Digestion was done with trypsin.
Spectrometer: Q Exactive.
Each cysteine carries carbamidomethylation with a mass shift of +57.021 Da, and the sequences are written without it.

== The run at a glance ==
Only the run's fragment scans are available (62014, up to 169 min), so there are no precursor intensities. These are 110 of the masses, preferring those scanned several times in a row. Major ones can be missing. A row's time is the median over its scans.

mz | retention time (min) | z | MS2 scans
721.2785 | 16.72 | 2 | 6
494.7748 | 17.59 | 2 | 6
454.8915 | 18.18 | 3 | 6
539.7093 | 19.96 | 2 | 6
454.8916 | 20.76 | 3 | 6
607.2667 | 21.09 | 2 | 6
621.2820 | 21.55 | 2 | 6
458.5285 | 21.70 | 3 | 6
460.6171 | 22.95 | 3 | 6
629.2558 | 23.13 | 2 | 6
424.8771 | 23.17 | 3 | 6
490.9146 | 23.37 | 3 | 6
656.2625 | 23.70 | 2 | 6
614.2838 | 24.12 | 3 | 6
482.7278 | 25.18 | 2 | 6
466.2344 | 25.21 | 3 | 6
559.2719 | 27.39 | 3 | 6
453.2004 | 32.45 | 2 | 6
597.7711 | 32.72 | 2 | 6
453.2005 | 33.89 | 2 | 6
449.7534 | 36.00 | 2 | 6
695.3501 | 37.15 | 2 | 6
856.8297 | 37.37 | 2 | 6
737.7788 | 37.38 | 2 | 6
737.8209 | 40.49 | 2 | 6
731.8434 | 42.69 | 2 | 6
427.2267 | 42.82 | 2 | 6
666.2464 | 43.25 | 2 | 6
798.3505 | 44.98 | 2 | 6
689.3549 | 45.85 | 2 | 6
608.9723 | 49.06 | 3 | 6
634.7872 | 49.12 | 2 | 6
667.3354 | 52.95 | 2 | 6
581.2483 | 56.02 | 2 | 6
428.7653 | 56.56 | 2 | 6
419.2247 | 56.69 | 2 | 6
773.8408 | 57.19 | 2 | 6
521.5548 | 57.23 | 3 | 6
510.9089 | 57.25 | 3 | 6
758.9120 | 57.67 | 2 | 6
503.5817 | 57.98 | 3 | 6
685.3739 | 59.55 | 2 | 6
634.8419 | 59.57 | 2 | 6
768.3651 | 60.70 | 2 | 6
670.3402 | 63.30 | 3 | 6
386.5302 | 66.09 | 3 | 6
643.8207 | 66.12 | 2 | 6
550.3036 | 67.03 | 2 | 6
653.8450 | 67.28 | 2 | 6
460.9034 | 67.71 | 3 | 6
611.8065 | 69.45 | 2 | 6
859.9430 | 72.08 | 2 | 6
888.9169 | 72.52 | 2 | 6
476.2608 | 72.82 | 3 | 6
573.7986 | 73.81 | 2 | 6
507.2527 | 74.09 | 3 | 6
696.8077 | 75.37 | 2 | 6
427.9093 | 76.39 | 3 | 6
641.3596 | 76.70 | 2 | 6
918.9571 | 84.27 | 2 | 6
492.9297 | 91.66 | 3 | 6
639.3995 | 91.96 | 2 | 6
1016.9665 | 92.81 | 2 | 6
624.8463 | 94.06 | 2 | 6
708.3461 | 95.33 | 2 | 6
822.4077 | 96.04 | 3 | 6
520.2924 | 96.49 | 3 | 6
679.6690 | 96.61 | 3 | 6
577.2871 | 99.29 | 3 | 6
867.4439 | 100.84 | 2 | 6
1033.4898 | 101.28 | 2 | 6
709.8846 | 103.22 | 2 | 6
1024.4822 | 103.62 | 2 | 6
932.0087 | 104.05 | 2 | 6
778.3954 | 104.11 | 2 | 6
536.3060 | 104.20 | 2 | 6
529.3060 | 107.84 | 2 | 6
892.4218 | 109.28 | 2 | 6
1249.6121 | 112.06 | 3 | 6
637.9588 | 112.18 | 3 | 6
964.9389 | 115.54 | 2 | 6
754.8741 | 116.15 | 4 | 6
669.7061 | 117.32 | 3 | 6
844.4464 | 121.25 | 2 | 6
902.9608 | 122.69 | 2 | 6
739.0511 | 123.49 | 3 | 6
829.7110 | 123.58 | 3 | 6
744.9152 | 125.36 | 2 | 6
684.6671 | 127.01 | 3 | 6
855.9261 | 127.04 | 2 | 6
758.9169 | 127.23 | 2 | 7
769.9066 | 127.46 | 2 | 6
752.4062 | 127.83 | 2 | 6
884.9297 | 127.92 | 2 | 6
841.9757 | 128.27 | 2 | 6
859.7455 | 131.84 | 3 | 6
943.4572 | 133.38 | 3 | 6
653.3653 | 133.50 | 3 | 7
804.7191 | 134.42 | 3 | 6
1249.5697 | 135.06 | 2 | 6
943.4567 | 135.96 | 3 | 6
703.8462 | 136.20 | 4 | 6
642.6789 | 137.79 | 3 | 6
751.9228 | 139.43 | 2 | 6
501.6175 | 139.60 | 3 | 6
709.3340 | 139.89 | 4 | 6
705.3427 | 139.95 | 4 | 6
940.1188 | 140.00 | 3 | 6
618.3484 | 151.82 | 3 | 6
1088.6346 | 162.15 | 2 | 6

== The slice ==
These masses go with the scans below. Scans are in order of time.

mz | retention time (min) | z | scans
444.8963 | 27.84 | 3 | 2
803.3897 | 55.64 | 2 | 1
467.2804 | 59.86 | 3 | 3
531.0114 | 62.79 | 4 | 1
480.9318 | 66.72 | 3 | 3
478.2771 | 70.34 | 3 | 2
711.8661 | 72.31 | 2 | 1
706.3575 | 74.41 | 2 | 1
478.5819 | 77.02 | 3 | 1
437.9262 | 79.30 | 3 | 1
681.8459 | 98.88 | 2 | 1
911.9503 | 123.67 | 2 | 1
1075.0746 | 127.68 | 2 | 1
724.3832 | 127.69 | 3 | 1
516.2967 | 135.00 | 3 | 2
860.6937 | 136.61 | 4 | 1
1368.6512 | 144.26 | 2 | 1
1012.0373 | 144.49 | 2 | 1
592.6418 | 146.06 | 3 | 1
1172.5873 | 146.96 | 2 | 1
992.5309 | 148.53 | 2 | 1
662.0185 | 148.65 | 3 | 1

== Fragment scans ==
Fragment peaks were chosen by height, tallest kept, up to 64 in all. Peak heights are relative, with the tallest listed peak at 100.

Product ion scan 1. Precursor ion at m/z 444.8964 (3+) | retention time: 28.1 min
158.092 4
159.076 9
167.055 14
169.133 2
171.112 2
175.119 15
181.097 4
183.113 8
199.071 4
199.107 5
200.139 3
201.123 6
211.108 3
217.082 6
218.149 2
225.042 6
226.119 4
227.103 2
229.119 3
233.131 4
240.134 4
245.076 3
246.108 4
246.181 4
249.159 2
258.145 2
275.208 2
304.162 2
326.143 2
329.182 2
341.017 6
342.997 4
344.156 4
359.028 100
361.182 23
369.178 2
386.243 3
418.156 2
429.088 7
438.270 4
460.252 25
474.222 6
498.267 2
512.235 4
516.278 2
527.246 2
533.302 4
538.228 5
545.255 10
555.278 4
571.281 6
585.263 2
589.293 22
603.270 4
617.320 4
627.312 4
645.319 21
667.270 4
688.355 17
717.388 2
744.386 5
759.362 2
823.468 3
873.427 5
Sequence: KVGGSSEVEVGER
Estimated confidence: 0.99
Identified fragments:
| m/z | ion |
|---|---|
| 158.092 | y1-NH3 |
| 175.119 | y1 |
| 181.097 | y3++ |
| 304.162 | y2 |
| 344.156 | y3-NH3 |
| 361.182 | y3 |
| 369.178 | y11+++ |
| 460.252 | y4 |
| 498.267 | b6-H2O |
| 516.278 | b6 |
| 571.281 | y5-H2O |
| 589.293 | y5 |
| 617.320 | a7 |
| 627.312 | b7-H2O |
| 645.319 | b7 |
| 688.355 | y6 |
| 744.386 | b8 |
| 873.427 | b9 |

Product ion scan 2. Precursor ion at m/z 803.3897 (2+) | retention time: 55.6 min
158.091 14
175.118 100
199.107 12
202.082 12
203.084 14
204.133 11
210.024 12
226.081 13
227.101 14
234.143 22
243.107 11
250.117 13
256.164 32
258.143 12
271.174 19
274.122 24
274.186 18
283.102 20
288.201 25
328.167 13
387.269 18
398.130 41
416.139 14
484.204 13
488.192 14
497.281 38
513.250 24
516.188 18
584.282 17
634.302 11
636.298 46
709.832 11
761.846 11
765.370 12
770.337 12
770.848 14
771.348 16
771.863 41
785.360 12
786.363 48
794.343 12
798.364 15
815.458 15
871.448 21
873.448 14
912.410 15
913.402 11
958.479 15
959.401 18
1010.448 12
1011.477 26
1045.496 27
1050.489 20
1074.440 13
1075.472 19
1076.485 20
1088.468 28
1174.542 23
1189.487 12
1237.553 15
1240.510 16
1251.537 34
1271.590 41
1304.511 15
Sequence: AALVYGQM(+31.99)NEPPGAR
Estimated confidence: 0.40
Alternative assignments: something else (0.60)
Identified fragments:
| m/z | ion |
|---|---|
| 158.091 | y1-NH3 |
| 175.118 | y1 |
| 256.164 | b3 |
| 497.281 | y5 |
| 1088.468 | y10 |
| 1251.537 | y11 |

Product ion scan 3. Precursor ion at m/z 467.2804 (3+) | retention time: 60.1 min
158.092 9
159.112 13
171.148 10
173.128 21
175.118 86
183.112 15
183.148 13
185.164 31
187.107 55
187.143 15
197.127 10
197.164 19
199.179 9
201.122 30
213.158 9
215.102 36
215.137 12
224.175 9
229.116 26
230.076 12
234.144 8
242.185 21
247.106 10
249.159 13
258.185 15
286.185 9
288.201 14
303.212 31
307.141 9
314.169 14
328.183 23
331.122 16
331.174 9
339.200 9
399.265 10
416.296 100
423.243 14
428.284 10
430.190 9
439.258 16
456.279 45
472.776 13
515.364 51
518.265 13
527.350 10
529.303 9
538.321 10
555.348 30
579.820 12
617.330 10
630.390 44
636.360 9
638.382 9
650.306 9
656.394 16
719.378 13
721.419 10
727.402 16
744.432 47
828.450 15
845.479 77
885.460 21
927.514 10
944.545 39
Sequence: KLDVVTNDVLKR
Estimated confidence: 0.99
Identified fragments:
| m/z | ion |
|---|---|
| 158.092 | y1-NH3 |
| 173.128 | internal VT-CO |
| 175.118 | y1 |
| 183.112 | internal VT-H2O |
| 185.164 | internal VL-CO |
| 187.107 | internal DV-CO |
| 201.122 | internal VT |
| 213.158 | internal VL |
| 215.102 | internal DV |
| 224.175 | b2-H2O |
| 229.116 | internal LD |
| 230.076 | internal ND |
| 242.185 | b2 |
| 258.185 | y4++ |
| 286.185 | y2-NH3 |
| 303.212 | y2 |
| 314.169 | internal DVV |
| 328.183 | internal LDV |
| 331.122 | internal TND |
| 339.200 | b3-H2O |
| 399.265 | y3-NH3 |
| 416.296 | y3 |
| 423.243 | y7++ |
| 428.284 | a4 |
| 430.190 | internal VTND |
| 456.279 | b4 |
| 472.776 | y8++ |
| 515.364 | y4 |
| 527.350 | a5 |
| 538.321 | b5-NH3 |
| 555.348 | b5 |
| 579.820 | y10++ |
| 630.390 | y5 |
| 636.360 | y11++ |
| 638.382 | b6-H2O |
| 656.394 | b6 |
| 727.402 | y6-NH3 |
| 744.432 | y6 |
| 828.450 | y7-NH3 |
| 845.479 | y7 |
| 885.460 | b8 |
| 927.514 | y8-NH3 |
| 944.545 | y8 |

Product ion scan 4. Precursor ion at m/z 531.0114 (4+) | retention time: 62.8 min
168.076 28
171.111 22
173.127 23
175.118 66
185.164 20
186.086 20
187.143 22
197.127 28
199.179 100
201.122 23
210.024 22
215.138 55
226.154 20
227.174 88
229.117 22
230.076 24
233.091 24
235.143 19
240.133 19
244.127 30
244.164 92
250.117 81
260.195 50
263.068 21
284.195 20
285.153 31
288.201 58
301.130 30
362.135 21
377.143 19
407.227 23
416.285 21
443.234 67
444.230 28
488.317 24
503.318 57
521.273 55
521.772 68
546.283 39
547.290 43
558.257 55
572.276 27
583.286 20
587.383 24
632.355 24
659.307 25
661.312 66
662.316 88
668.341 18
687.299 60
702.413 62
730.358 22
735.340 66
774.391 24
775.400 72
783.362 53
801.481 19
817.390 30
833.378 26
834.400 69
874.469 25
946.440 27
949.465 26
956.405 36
Sequence: unknown

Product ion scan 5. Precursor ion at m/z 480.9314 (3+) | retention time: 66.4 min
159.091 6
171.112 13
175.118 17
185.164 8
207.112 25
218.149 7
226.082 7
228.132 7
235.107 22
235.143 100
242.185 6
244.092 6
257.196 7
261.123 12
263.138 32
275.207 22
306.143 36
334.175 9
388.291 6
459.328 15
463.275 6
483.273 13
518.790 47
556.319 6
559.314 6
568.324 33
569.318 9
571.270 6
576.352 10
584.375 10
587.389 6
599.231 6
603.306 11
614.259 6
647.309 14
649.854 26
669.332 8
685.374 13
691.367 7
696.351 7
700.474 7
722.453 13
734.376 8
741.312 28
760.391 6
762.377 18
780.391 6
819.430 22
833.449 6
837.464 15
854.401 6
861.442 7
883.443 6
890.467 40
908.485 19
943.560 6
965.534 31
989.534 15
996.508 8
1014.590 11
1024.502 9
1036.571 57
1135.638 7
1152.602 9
Sequence: AAYVAGADLQALKK with a sodium ion in place of a proton (+21.982 Da); the site is not settled
Estimated confidence: 0.90
Identified fragments:
| m/z | ion |
|---|---|
| 228.132 | internal VAG |
| 257.196 | y2-H2O |
| 275.207 | y2 |
| 306.143 | b3 |
| 334.175 | internal AYV |
| 388.291 | y3 |
| 459.328 | y4 |
| 483.273 | y9++ |
| 518.790 | y10++ |
| 559.314 | y11-H2O++ |
| 568.324 | y11++ |
| 587.389 | y5 |
| 649.854 | y12++ |
| 685.374 | y13++ |
| 700.474 | y6 |
| 741.312 | b8 |
| 854.401 | b9 |
| 965.534 | y9 |
| 1036.571 | y10 |
| 1135.638 | y11 |

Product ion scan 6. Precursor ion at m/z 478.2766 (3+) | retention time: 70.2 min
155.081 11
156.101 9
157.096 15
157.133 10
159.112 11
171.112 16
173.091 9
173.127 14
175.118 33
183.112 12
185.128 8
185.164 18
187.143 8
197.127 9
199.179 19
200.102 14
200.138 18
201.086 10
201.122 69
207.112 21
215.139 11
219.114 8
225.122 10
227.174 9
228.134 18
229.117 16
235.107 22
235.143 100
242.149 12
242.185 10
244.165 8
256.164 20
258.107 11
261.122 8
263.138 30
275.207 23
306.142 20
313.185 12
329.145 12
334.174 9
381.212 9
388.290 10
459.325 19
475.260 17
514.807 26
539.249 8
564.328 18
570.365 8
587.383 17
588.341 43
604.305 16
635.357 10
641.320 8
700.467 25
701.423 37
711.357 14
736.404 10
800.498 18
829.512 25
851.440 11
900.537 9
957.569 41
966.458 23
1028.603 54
Sequence: no peptide assigned

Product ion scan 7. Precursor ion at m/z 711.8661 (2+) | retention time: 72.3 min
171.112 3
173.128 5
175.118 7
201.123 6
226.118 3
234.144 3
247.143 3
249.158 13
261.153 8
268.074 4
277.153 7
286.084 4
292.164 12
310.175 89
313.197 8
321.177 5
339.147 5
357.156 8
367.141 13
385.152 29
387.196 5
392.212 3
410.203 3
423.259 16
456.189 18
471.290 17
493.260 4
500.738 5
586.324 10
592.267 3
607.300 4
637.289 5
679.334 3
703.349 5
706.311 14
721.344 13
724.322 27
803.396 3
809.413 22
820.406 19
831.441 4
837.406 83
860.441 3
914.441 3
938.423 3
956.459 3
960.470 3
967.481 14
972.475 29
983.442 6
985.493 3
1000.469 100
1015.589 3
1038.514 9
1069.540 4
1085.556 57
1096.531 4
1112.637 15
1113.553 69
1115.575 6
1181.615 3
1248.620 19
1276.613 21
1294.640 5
Sequence: RSE(+14.02)SYSIYIYK
Estimated confidence: 0.65
Alternative assignments: R(+14.02)SESYSIYIYK (0.25)
Identified fragments for the first candidate:
| m/z | ion |
|---|---|
| 173.128 | internal SI-CO |
| 201.123 | internal SI |
| 249.158 | internal IY-CO |
| 277.153 | internal IY |
| 292.164 | y2-H2O |
| 310.175 | y2 |
| 387.196 | b3 |
| 410.203 | b7-H2O++ |
| 423.259 | y3 |
| 500.738 | b8++ |
| 586.324 | y4 |
| 637.289 | b5 |
| 703.349 | p-NH3++ |
| 706.311 | b6-H2O |
| 724.322 | b6 |
| 809.413 | a7 |
| 837.406 | b7 |
| 972.475 | a8 |
| 983.442 | b8-NH3 |
| 1000.469 | b8 |
| 1085.556 | a9 |
| 1096.531 | b9-NH3 |
| 1113.553 | b9 |
| 1248.620 | y10-H2O |
| 1276.613 | b10 |

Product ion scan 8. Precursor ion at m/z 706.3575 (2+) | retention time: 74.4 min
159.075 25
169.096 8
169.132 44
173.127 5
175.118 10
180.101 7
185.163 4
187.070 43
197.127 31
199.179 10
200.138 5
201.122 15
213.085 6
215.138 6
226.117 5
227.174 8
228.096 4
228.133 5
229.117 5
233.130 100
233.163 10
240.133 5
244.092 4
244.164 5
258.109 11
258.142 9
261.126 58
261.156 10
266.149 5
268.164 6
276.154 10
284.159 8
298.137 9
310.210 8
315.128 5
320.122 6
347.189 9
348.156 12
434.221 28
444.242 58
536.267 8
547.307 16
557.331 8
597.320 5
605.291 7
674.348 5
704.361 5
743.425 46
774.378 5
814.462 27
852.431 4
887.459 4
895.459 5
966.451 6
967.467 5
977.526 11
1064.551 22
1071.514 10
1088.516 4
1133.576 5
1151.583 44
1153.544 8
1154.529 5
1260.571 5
Sequence: M(+15.99)LSSYAPVISAEK
Estimated confidence: 0.99
Identified fragments:
| m/z | ion |
|---|---|
| 159.075 | internal SA |
| 169.096 | internal AP |
| 173.127 | internal LS-CO |
| 197.127 | b2-CH4SO |
| 201.122 | internal LS |
| 233.130 | a2 |
| 258.142 | y2-H2O |
| 261.126 | b2 |
| 268.164 | internal APV |
| 276.154 | y2 |
| 284.159 | b3-CH4SO |
| 310.210 | internal PVI |
| 347.189 | y3 |
| 348.156 | b3 |
| 434.221 | y4 |
| 547.307 | y5 |
| 597.320 | internal PVISAE |
| 605.291 | b6-CH4SO |
| 743.425 | y7 |
| 814.462 | y8 |
| 977.526 | y9 |
| 1064.551 | y10 |
| 1133.576 | y11-H2O |
| 1151.583 | y11 |

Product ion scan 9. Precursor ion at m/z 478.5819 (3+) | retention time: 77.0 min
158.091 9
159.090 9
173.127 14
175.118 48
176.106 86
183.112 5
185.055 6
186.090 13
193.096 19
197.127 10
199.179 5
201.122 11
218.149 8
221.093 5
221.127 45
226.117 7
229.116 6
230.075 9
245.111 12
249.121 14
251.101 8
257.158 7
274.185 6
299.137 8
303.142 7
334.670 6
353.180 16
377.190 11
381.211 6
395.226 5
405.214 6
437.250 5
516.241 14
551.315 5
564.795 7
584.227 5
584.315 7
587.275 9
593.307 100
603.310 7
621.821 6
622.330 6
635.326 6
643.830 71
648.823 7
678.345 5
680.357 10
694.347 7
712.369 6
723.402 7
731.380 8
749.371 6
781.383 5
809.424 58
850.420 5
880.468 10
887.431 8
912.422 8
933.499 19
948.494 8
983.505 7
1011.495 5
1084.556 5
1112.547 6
Sequence: FTGYRPQFYVR
Estimated confidence: 0.99
Identified fragments:
| m/z | ion |
|---|---|
| 158.091 | y1-NH3 |
| 175.118 | y1 |
| 221.127 | a2 |
| 226.117 | internal PQ |
| 249.121 | b2 |
| 257.158 | y2-NH3 |
| 274.185 | y2 |
| 377.190 | internal GYR |
| 405.214 | y6++ |
| 437.250 | y3 |
| 564.795 | y8++ |
| 584.315 | y4 |
| 593.307 | y9++ |
| 643.830 | y10++ |
| 712.369 | y5 |
| 809.424 | y6 |
| 850.420 | b7 |
| 948.494 | y7-NH3 |

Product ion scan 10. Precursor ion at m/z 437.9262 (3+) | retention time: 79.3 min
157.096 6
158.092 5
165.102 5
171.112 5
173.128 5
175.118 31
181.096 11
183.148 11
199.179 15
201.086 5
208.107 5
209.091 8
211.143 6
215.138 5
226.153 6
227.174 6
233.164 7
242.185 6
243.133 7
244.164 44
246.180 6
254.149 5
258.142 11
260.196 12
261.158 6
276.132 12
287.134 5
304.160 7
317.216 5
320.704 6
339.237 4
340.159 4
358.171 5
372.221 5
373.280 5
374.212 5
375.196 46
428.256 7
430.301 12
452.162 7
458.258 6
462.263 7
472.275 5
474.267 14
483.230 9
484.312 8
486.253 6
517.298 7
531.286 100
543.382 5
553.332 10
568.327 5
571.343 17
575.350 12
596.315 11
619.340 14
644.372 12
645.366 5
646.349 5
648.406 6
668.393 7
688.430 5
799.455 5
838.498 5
Sequence: LKLESPLGVAER
Estimated confidence: 0.99
Identified fragments:
| m/z | ion |
|---|---|
| 157.096 | internal GV |
| 158.092 | y1-NH3 |
| 171.112 | internal LG |
| 175.118 | y1 |
| 183.148 | internal PL-CO |
| 201.086 | internal AE |
| 211.143 | internal PL |
| 215.138 | internal LE-CO |
| 242.185 | b2 |
| 243.133 | internal LE |
| 287.134 | y2-NH3 |
| 304.160 | y2 |
| 358.171 | y3-NH3 |
| 375.196 | y3 |
| 458.258 | internal KLES |
| 474.267 | y4 |
| 484.312 | b4 |
| 531.286 | y5 |
| 553.332 | b5-H2O |
| 571.343 | b5 |
| 644.372 | y6 |
| 668.393 | b6 |
| 838.498 | b8 |

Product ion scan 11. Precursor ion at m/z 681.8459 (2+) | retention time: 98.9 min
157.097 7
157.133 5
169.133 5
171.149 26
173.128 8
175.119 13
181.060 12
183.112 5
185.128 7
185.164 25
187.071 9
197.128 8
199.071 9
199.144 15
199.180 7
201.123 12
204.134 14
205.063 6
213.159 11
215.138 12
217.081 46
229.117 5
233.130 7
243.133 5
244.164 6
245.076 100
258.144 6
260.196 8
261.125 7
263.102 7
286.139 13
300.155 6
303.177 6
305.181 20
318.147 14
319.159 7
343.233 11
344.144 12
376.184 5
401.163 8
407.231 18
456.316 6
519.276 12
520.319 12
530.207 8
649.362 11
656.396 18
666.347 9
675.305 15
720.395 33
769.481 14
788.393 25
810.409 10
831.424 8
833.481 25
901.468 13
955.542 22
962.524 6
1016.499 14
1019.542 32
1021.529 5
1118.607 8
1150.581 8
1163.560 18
Sequence: DEVGEIAEIM(+15.99)LK
Estimated confidence: 0.99
Identified fragments:
| m/z | ion |
|---|---|
| 217.081 | a2 |
| 245.076 | b2 |
| 260.196 | y2 |
| 286.139 | internal EVG |
| 300.155 | internal GEI |
| 343.233 | y3-CH4SO |
| 344.144 | b3 |
| 401.163 | b4 |
| 407.231 | y3 |
| 456.316 | y4-CH4SO |
| 520.319 | y4 |
| 530.207 | b5 |
| 649.362 | y5 |
| 656.396 | y6-CH4SO |
| 720.395 | y6 |
| 769.481 | y7-CH4SO |
| 833.481 | y7 |
| 955.542 | y9-CH4SO |
| 962.524 | y8 |
| 1019.542 | y9 |
| 1118.607 | y10 |

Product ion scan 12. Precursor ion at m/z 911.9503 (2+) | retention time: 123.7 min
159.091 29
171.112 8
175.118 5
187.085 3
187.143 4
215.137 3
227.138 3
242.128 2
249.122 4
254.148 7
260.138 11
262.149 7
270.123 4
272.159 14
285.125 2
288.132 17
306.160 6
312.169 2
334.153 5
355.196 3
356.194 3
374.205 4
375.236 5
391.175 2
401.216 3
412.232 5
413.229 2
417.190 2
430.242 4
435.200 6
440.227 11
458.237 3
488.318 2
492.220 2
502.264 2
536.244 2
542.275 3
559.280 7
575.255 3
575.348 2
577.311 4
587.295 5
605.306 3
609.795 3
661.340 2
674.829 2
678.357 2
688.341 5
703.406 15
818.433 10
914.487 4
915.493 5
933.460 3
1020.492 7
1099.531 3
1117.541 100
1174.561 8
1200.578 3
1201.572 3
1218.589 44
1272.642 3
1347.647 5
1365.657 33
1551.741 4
Sequence: GLTWFTPSDDQSLISR
Estimated confidence: 0.99
Identified fragments:
| m/z | ion |
|---|---|
| 159.091 | imm(W) |
| 171.112 | b2 |
| 175.118 | y1 |
| 187.143 | internal LT-CO |
| 215.137 | internal LT |
| 249.122 | internal FT |
| 254.148 | b3-H2O |
| 260.138 | internal TW-CO |
| 262.149 | y2 |
| 270.123 | internal TW-H2O |
| 272.159 | b3 |
| 288.132 | internal TW |
| 306.160 | internal WF-CO |
| 334.153 | internal WF |
| 375.236 | y3 |
| 401.216 | internal LTW |
| 417.190 | internal TWF-H2O |
| 430.242 | a4 |
| 435.200 | internal TWF |
| 440.227 | b4-H2O |
| 458.237 | b4 |
| 488.318 | y4 |
| 536.244 | internal TWFT |
| 559.280 | y10++ |
| 575.348 | y5 |
| 577.311 | a5 |
| 587.295 | b5-H2O |
| 605.306 | b5 |
| 609.795 | y11++ |
| 688.341 | b6-H2O |
| 703.406 | y6 |
| 818.433 | y7 |
| 933.460 | y8 |
| 1020.492 | y9 |
| 1099.531 | y10-H2O |
| 1117.541 | y10 |
| 1200.578 | y11-H2O |
| 1201.572 | y11-NH3 |
| 1218.589 | y11 |
| 1347.647 | y12-H2O |
| 1365.657 | y12 |
| 1551.741 | y13 |

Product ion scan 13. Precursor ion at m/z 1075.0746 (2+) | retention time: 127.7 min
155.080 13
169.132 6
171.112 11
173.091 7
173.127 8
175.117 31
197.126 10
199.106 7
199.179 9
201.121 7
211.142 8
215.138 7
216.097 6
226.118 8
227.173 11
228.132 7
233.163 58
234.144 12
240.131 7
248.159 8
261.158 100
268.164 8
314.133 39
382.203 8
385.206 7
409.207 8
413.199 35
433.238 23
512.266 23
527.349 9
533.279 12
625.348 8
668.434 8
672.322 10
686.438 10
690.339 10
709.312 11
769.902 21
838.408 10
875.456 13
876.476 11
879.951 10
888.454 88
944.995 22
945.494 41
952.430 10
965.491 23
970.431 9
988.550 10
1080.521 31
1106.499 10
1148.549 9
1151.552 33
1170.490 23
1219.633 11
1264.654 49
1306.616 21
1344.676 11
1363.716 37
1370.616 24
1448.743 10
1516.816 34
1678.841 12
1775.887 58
Sequence: FILPTDVVLADKFAADANTK
Estimated confidence: 0.99
Identified fragments:
| m/z | ion |
|---|---|
| 171.112 | internal PT-CO |
| 199.106 | internal PT |
| 199.179 | internal IL-CO |
| 211.142 | internal LP |
| 216.097 | internal NT |
| 227.173 | internal IL |
| 233.163 | a2 |
| 248.159 | y2 |
| 261.158 | b2 |
| 314.133 | internal PTD |
| 413.199 | internal PTDV |
| 433.238 | y4 |
| 512.266 | internal PTDVV |
| 625.348 | internal PTDVVL |
| 672.322 | y7-H2O |
| 690.339 | y7 |
| 879.951 | y17-NH3++ |
| 888.454 | y17++ |
| 944.995 | y18++ |
| 945.494 | y18++ isotope |
| 965.491 | y9 |
| 1080.521 | y10 |
| 1151.552 | y11 |
| 1264.654 | y12 |
| 1363.716 | y13 |
| 1678.841 | y16 |
| 1775.887 | y17 |

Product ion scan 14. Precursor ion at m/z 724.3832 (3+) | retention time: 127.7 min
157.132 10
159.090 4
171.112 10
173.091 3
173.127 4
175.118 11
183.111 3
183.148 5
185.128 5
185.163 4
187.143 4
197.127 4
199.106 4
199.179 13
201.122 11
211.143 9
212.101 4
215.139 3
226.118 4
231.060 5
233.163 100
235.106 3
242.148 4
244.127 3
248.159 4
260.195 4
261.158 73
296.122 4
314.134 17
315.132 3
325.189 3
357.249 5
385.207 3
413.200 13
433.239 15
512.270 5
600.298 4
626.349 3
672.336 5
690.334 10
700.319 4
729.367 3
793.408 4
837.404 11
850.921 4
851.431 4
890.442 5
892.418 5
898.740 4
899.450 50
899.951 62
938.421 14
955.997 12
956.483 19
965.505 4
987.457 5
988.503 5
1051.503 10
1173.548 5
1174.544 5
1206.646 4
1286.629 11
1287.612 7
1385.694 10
Compared with scan 13, this peptide measures about 21.99 Da heavier. The peaks in common include scan 13's b2, y2, y4, y7 and y9. Moved by the same mass, divided by the ion's charge: that scan's y11 to 1173.548, y12 to 1286.629, y13 to 1385.694, y17++ to 899.450, y18++ to 955.997.
Sequence: FILPTDVVLADKFAADANTK with a sodium ion in place of a proton (+21.982 Da) (unlocalised)
Estimated confidence: 0.90
Identified fragments:
| m/z | ion |
|---|---|
| 157.132 | internal LA-CO |
| 171.112 | internal PT-CO |
| 173.091 | y3-NH3++ |
| 183.148 | internal LP-CO |
| 185.128 | internal LA |
| 199.106 | internal PT |
| 211.143 | internal LP |
| 233.163 | a2 |
| 248.159 | y2 |
| 261.158 | b2 |
| 296.122 | internal PTD-H2O |
| 314.134 | internal PTD |
| 413.200 | internal PTDV |
| 433.239 | y4 |
| 512.270 | internal PTDVV |
| 672.336 | y7-H2O |
| 690.334 | y7 |
| 837.404 | y8 |
| 850.921 | y16++ |
| 890.442 | y17-H2O++ |
| 899.450 | y17++ |
| 899.951 | y17++ isotope |
| 955.997 | y18++ |
| 965.505 | y9 |
| 1173.548 | y11 |
| 1174.544 | y11 isotope |
| 1206.646 | b11 |
| 1286.629 | y12 |
| 1385.694 | y13 |

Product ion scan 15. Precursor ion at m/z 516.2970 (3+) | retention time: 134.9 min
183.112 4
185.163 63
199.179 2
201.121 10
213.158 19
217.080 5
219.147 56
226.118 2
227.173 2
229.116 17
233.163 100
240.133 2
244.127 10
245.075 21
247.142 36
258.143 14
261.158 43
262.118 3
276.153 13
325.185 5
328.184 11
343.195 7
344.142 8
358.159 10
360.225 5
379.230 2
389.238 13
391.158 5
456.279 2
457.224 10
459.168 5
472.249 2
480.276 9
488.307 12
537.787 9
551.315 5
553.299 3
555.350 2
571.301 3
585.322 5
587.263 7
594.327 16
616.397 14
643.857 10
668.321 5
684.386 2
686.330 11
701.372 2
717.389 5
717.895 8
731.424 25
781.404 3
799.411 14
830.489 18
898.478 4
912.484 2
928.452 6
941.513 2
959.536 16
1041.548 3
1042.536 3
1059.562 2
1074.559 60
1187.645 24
Sequence: IFVIDEVDKVLEK
Estimated confidence: 0.99
Identified fragments:
| m/z | ion |
|---|---|
| 185.163 | internal VI-CO |
| 201.121 | internal ID-CO |
| 213.158 | internal VI |
| 217.080 | internal DE-CO |
| 219.147 | internal FV-CO |
| 229.116 | internal ID |
| 233.163 | a2 |
| 244.127 | internal DK |
| 245.075 | internal DE |
| 247.142 | internal FV |
| 258.143 | y2-H2O |
| 261.158 | b2 |
| 276.153 | y2 |
| 328.184 | internal VID |
| 343.195 | internal VDK |
| 344.142 | internal DEV |
| 358.159 | internal IDE |
| 360.225 | b3 |
| 389.238 | y3 |
| 456.279 | internal DKVL |
| 457.224 | internal VIDE |
| 459.168 | internal DEVD |
| 480.276 | y8++ |
| 488.307 | y4 |
| 537.787 | y9++ |
| 571.301 | b10-NH3++ |
| 585.322 | y10-H2O++ |
| 594.327 | y10++ |
| 616.397 | y5 |
| 643.857 | y11++ |
| 717.389 | b6 |
| 731.424 | y6 |
| 830.489 | y7 |
| 941.513 | y8-H2O |
| 959.536 | y8 |
| 1041.548 | b9-H2O |
| 1042.536 | b9-NH3 |
| 1059.562 | b9 |
| 1074.559 | y9 |
| 1187.645 | y10 |

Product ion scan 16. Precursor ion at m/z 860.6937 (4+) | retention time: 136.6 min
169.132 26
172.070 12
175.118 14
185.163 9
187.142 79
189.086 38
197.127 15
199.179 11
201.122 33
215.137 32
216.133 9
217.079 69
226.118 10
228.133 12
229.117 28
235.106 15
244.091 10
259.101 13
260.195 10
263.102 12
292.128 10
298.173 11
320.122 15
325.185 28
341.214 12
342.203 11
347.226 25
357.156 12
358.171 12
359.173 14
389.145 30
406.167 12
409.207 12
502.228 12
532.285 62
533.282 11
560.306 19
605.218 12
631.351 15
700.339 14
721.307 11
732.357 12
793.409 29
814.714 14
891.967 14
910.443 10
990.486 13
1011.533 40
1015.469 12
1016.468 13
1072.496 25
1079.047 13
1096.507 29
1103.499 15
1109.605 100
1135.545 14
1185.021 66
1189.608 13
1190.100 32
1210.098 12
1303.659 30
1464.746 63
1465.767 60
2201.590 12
Sequence: SEFSGNVIDLCPVGALTSKPYAFSARPWELK
Estimated confidence: 0.90
Identified fragments:
| m/z | ion |
|---|---|
| 189.086 | a2 |
| 217.079 | b2 |
| 228.133 | internal VGA |
| 259.101 | internal SGN |
| 260.195 | y2 |
| 292.128 | internal FSG |
| 325.185 | internal PVGA |
| 341.214 | internal VGAL |
| 357.156 | internal CPV |
| 358.171 | internal SGNV |
| 389.145 | internal DLC |
| 406.167 | internal FSGN |
| 502.228 | internal IDLC |
| 605.218 | b6-NH3 |
| 721.307 | b7 |
| 793.409 | y21+++ |
| 1011.533 | y18++ |
| 1189.608 | y21++ |
| 1190.100 | y21++ isotope |
| 1303.659 | y23++ |
| 1464.746 | y12 |

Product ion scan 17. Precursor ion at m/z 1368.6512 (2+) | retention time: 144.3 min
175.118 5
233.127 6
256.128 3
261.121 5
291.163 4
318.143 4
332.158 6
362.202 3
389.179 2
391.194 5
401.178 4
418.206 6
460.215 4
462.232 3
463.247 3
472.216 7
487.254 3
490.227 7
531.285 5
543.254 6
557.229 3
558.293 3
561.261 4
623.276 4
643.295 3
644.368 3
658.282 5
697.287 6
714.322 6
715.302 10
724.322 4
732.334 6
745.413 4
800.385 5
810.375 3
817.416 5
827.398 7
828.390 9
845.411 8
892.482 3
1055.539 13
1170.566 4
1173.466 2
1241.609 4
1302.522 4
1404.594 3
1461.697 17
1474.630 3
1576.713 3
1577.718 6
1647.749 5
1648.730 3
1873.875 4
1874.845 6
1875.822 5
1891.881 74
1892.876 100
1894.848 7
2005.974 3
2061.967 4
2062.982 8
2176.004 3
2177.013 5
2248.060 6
Sequence: TGPYAANGIPFADGYADYFTLLNER
Estimated confidence: 0.99
Identified fragments:
| m/z | ion |
|---|---|
| 175.118 | y1 |
| 233.127 | internal PY-CO |
| 256.128 | b3 |
| 261.121 | internal PY |
| 318.143 | internal GPY |
| 332.158 | internal PYA |
| 362.202 | internal FTL |
| 389.179 | internal GPYA |
| 401.178 | b4-H2O |
| 418.206 | y3 |
| 462.232 | a5 |
| 472.216 | b5-H2O |
| 490.227 | b5 |
| 531.285 | y4 |
| 543.254 | b6-H2O |
| 561.261 | b6 |
| 644.368 | y5 |
| 658.282 | b7-NH3 |
| 714.322 | b8-H2O |
| 715.302 | b8-NH3 |
| 732.334 | b8 |
| 745.413 | y6 |
| 817.416 | a9 |
| 827.398 | b9-H2O |
| 828.390 | b9-NH3 |
| 845.411 | b9 |
| 892.482 | y7 |
| 1055.539 | y8 |
| 1170.566 | y9 |
| 1241.609 | y10 |
| 1461.697 | y12 |
| 1576.713 | y13 |
| 1577.718 | y13 isotope |
| 1647.749 | y14 |
| 1873.875 | y16-H2O |
| 1874.845 | y16-NH3 |
| 1891.881 | y16 |
| 1892.876 | y16 isotope |
| 2061.967 | y18 |
| 2062.982 | y18 isotope |
| 2176.004 | y19 |
| 2177.013 | y19 isotope |

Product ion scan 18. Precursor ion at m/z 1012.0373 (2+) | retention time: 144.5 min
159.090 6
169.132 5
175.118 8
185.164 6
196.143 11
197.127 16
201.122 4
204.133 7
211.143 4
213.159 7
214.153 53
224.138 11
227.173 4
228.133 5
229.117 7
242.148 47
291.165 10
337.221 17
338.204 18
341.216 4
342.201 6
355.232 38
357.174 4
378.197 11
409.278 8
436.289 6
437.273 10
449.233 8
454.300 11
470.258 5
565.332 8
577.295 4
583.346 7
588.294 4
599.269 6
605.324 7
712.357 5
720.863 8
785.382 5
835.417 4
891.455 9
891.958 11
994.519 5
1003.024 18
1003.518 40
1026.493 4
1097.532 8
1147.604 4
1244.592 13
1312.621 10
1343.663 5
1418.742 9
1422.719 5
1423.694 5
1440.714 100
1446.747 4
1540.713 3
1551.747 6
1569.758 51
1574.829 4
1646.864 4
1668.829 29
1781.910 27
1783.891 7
Sequence: not identified

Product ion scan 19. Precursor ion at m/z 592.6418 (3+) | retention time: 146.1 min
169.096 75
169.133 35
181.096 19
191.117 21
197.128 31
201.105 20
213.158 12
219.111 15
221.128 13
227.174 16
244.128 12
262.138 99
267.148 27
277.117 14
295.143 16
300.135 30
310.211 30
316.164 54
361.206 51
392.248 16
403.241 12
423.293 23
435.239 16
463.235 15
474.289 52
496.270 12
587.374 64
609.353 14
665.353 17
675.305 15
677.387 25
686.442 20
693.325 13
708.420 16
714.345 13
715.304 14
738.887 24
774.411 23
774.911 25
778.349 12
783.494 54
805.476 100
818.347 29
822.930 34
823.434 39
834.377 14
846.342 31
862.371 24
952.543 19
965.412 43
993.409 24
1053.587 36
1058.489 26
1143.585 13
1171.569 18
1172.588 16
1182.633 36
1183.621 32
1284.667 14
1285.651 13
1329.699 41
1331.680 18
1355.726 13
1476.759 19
Sequence: MPAFFETFPVILVDK and a sodium ion in place of a proton (+21.982 Da), position not fixed by the fragments
Estimated confidence: 0.90
Identified fragments:
| m/z | ion |
|---|---|
| 201.105 | a2 |
| 244.128 | y2-H2O |
| 262.138 | y2 |
| 300.135 | b3 |
| 310.211 | internal PVI |
| 316.164 | internal PAF |
| 361.206 | y3 |
| 392.248 | y7++ |
| 423.293 | internal PVIL |
| 474.289 | y4 |
| 587.374 | y5 |
| 665.353 | y11++ |
| 686.442 | y6 |
| 715.304 | internal PAFFE(+21.98)T |
| 738.887 | y12++ |
| 774.411 | y13++ |
| 774.911 | y13++ isotope |
| 783.494 | y7 |
| 818.347 | a7 |
| 822.930 | y14++ |
| 823.434 | y14++ isotope |
| 846.342 | b7 |
| 965.412 | a8 |
| 993.409 | b8 |
| 1182.633 | y10 |
| 1329.699 | y11 |
| 1476.759 | y12 |

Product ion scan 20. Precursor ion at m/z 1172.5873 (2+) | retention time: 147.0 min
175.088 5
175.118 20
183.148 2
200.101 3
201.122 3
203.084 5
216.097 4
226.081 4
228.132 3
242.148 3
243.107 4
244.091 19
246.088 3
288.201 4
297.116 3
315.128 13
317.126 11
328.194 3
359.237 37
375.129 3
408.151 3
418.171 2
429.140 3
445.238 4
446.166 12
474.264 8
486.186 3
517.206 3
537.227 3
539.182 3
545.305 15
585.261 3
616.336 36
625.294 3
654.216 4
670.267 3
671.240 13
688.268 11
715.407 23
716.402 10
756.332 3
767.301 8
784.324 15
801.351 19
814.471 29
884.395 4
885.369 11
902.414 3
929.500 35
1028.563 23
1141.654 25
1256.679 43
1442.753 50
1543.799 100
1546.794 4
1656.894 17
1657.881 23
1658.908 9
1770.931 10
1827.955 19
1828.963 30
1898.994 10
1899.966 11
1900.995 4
Sequence: no peptide assigned

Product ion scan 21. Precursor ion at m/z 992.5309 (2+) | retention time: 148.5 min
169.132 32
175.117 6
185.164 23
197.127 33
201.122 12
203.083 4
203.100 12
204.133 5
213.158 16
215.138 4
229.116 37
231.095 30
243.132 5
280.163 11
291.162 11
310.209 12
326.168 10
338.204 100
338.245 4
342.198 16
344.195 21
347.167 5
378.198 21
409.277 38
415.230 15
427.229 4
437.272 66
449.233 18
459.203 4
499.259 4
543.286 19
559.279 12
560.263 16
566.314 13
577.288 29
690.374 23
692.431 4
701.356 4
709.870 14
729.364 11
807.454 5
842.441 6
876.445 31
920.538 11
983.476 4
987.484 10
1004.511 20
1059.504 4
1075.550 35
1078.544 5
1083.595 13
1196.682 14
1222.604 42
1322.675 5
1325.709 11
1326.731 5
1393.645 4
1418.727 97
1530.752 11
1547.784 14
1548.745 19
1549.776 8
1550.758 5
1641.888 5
Sequence: (-17.03)-QILVEPVFAQWIQASSGK
Estimated confidence: 0.99
Identified fragments:
| m/z | ion |
|---|---|
| 185.164 | internal LV-CO |
| 197.127 | a2 |
| 201.122 | internal VE-CO |
| 204.133 | y2 |
| 213.158 | internal LV |
| 229.116 | internal VE |
| 291.162 | y3 |
| 310.209 | a3 |
| 326.168 | internal VEP |
| 338.204 | b3 |
| 342.198 | internal LVE |
| 344.195 | internal PVF |
| 347.167 | internal FAQ |
| 378.198 | y4 |
| 409.277 | a4 |
| 415.230 | internal PVFA |
| 437.272 | b4 |
| 449.233 | y5 |
| 499.259 | internal AQWI |
| 543.286 | internal PVFAQ |
| 559.279 | y6-H2O |
| 560.263 | y6-NH3 |
| 566.314 | b5 |
| 577.288 | y6 |
| 690.374 | y7 |
| 701.356 | y13-NH3++ |
| 709.870 | y13++ |
| 729.364 | internal PVFAQW |
| 876.445 | y8 |
| 987.484 | y9-NH3 |
| 1004.511 | y9 |
| 1075.550 | y10 |
| 1222.604 | y11 |
| 1418.727 | y13 |
| 1530.752 | y14-NH3 |
| 1547.784 | y14 |

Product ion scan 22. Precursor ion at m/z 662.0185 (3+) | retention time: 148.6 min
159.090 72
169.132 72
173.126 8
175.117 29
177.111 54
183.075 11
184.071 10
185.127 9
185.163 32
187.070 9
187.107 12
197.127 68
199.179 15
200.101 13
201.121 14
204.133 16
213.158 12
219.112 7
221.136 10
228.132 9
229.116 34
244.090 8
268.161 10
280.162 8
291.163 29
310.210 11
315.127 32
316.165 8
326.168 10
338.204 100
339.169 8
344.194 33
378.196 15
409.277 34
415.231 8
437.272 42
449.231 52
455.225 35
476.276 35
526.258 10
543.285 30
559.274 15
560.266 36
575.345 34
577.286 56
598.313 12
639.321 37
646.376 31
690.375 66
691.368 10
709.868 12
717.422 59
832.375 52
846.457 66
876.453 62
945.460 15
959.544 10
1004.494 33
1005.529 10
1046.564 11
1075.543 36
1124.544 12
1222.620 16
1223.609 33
Same neutral mass as scan 21, at another charge and at about the same time. Shared peaks include that scan's y4, y5, y6, y7, y8, y10, y11 and y13++.
Sequence: (-17.03)-QILVEPVFAQWIQASSGK
Estimated confidence: 0.90
Identified fragments:
| m/z | ion |
|---|---|
| 159.090 | imm(W) |
| 185.163 | internal LV-CO |
| 187.107 | y2-NH3 |
| 197.127 | a2 |
| 200.101 | internal AQ |
| 201.121 | internal VE-CO |
| 204.133 | y2 |
| 213.158 | internal LV |
| 219.112 | internal FA |
| 229.116 | internal VE |
| 291.163 | y3 |
| 310.210 | a3 |
| 326.168 | internal VEP |
| 338.204 | b3 |
| 344.194 | internal PVF |
| 378.196 | y4 |
| 409.277 | a4 |
| 415.231 | internal PVFA |
| 437.272 | b4 |
| 449.231 | y5 |
| 543.285 | internal PVFAQ |
| 559.274 | y6-H2O |
| 560.266 | y6-NH3 |
| 577.286 | y6 |
| 690.375 | y7 |
| 709.868 | y13++ |
| 876.453 | y8 |
| 1075.543 | y10 |
| 1222.620 | y11 |

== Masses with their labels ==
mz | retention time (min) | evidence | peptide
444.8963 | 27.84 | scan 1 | KVGGSSEVEVGER
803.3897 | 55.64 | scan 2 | AALVYGQM(+31.99)NEPPGAR (only a guess)
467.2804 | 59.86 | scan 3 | KLDVVTNDVLKR
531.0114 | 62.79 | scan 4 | no label
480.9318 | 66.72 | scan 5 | AAYVAGADLQALKK, carrying a sodium ion in place of a proton (+21.982 Da) at an undetermined site
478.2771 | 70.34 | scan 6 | no label
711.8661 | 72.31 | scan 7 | RSE(+14.02)SYSIYIYK (site uncertain)
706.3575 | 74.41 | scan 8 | M(+15.99)LSSYAPVISAEK
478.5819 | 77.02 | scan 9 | FTGYRPQFYVR
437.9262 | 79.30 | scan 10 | LKLESPLGVAER
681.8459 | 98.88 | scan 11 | DEVGEIAEIM(+15.99)LK
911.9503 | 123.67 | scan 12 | GLTWFTPSDDQSLISR
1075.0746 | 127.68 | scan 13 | FILPTDVVLADKFAADANTK
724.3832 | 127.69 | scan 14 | FILPTDVVLADKFAADANTK and a sodium ion in place of a proton (+21.982 Da), position not fixed by the fragments
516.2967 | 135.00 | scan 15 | IFVIDEVDKVLEK
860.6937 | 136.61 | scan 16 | SEFSGNVIDLCPVGALTSKPYAFSARPWELK
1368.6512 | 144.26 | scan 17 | TGPYAANGIPFADGYADYFTLLNER
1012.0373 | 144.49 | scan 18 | no label
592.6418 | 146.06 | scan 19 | MPAFFETFPVILVDK plus a sodium ion in place of a proton (+21.982 Da), site not determined
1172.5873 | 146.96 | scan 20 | no label
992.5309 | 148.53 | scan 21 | (-17.03)-QILVEPVFAQWIQASSGK
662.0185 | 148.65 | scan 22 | (-17.03)-QILVEPVFAQWIQASSGK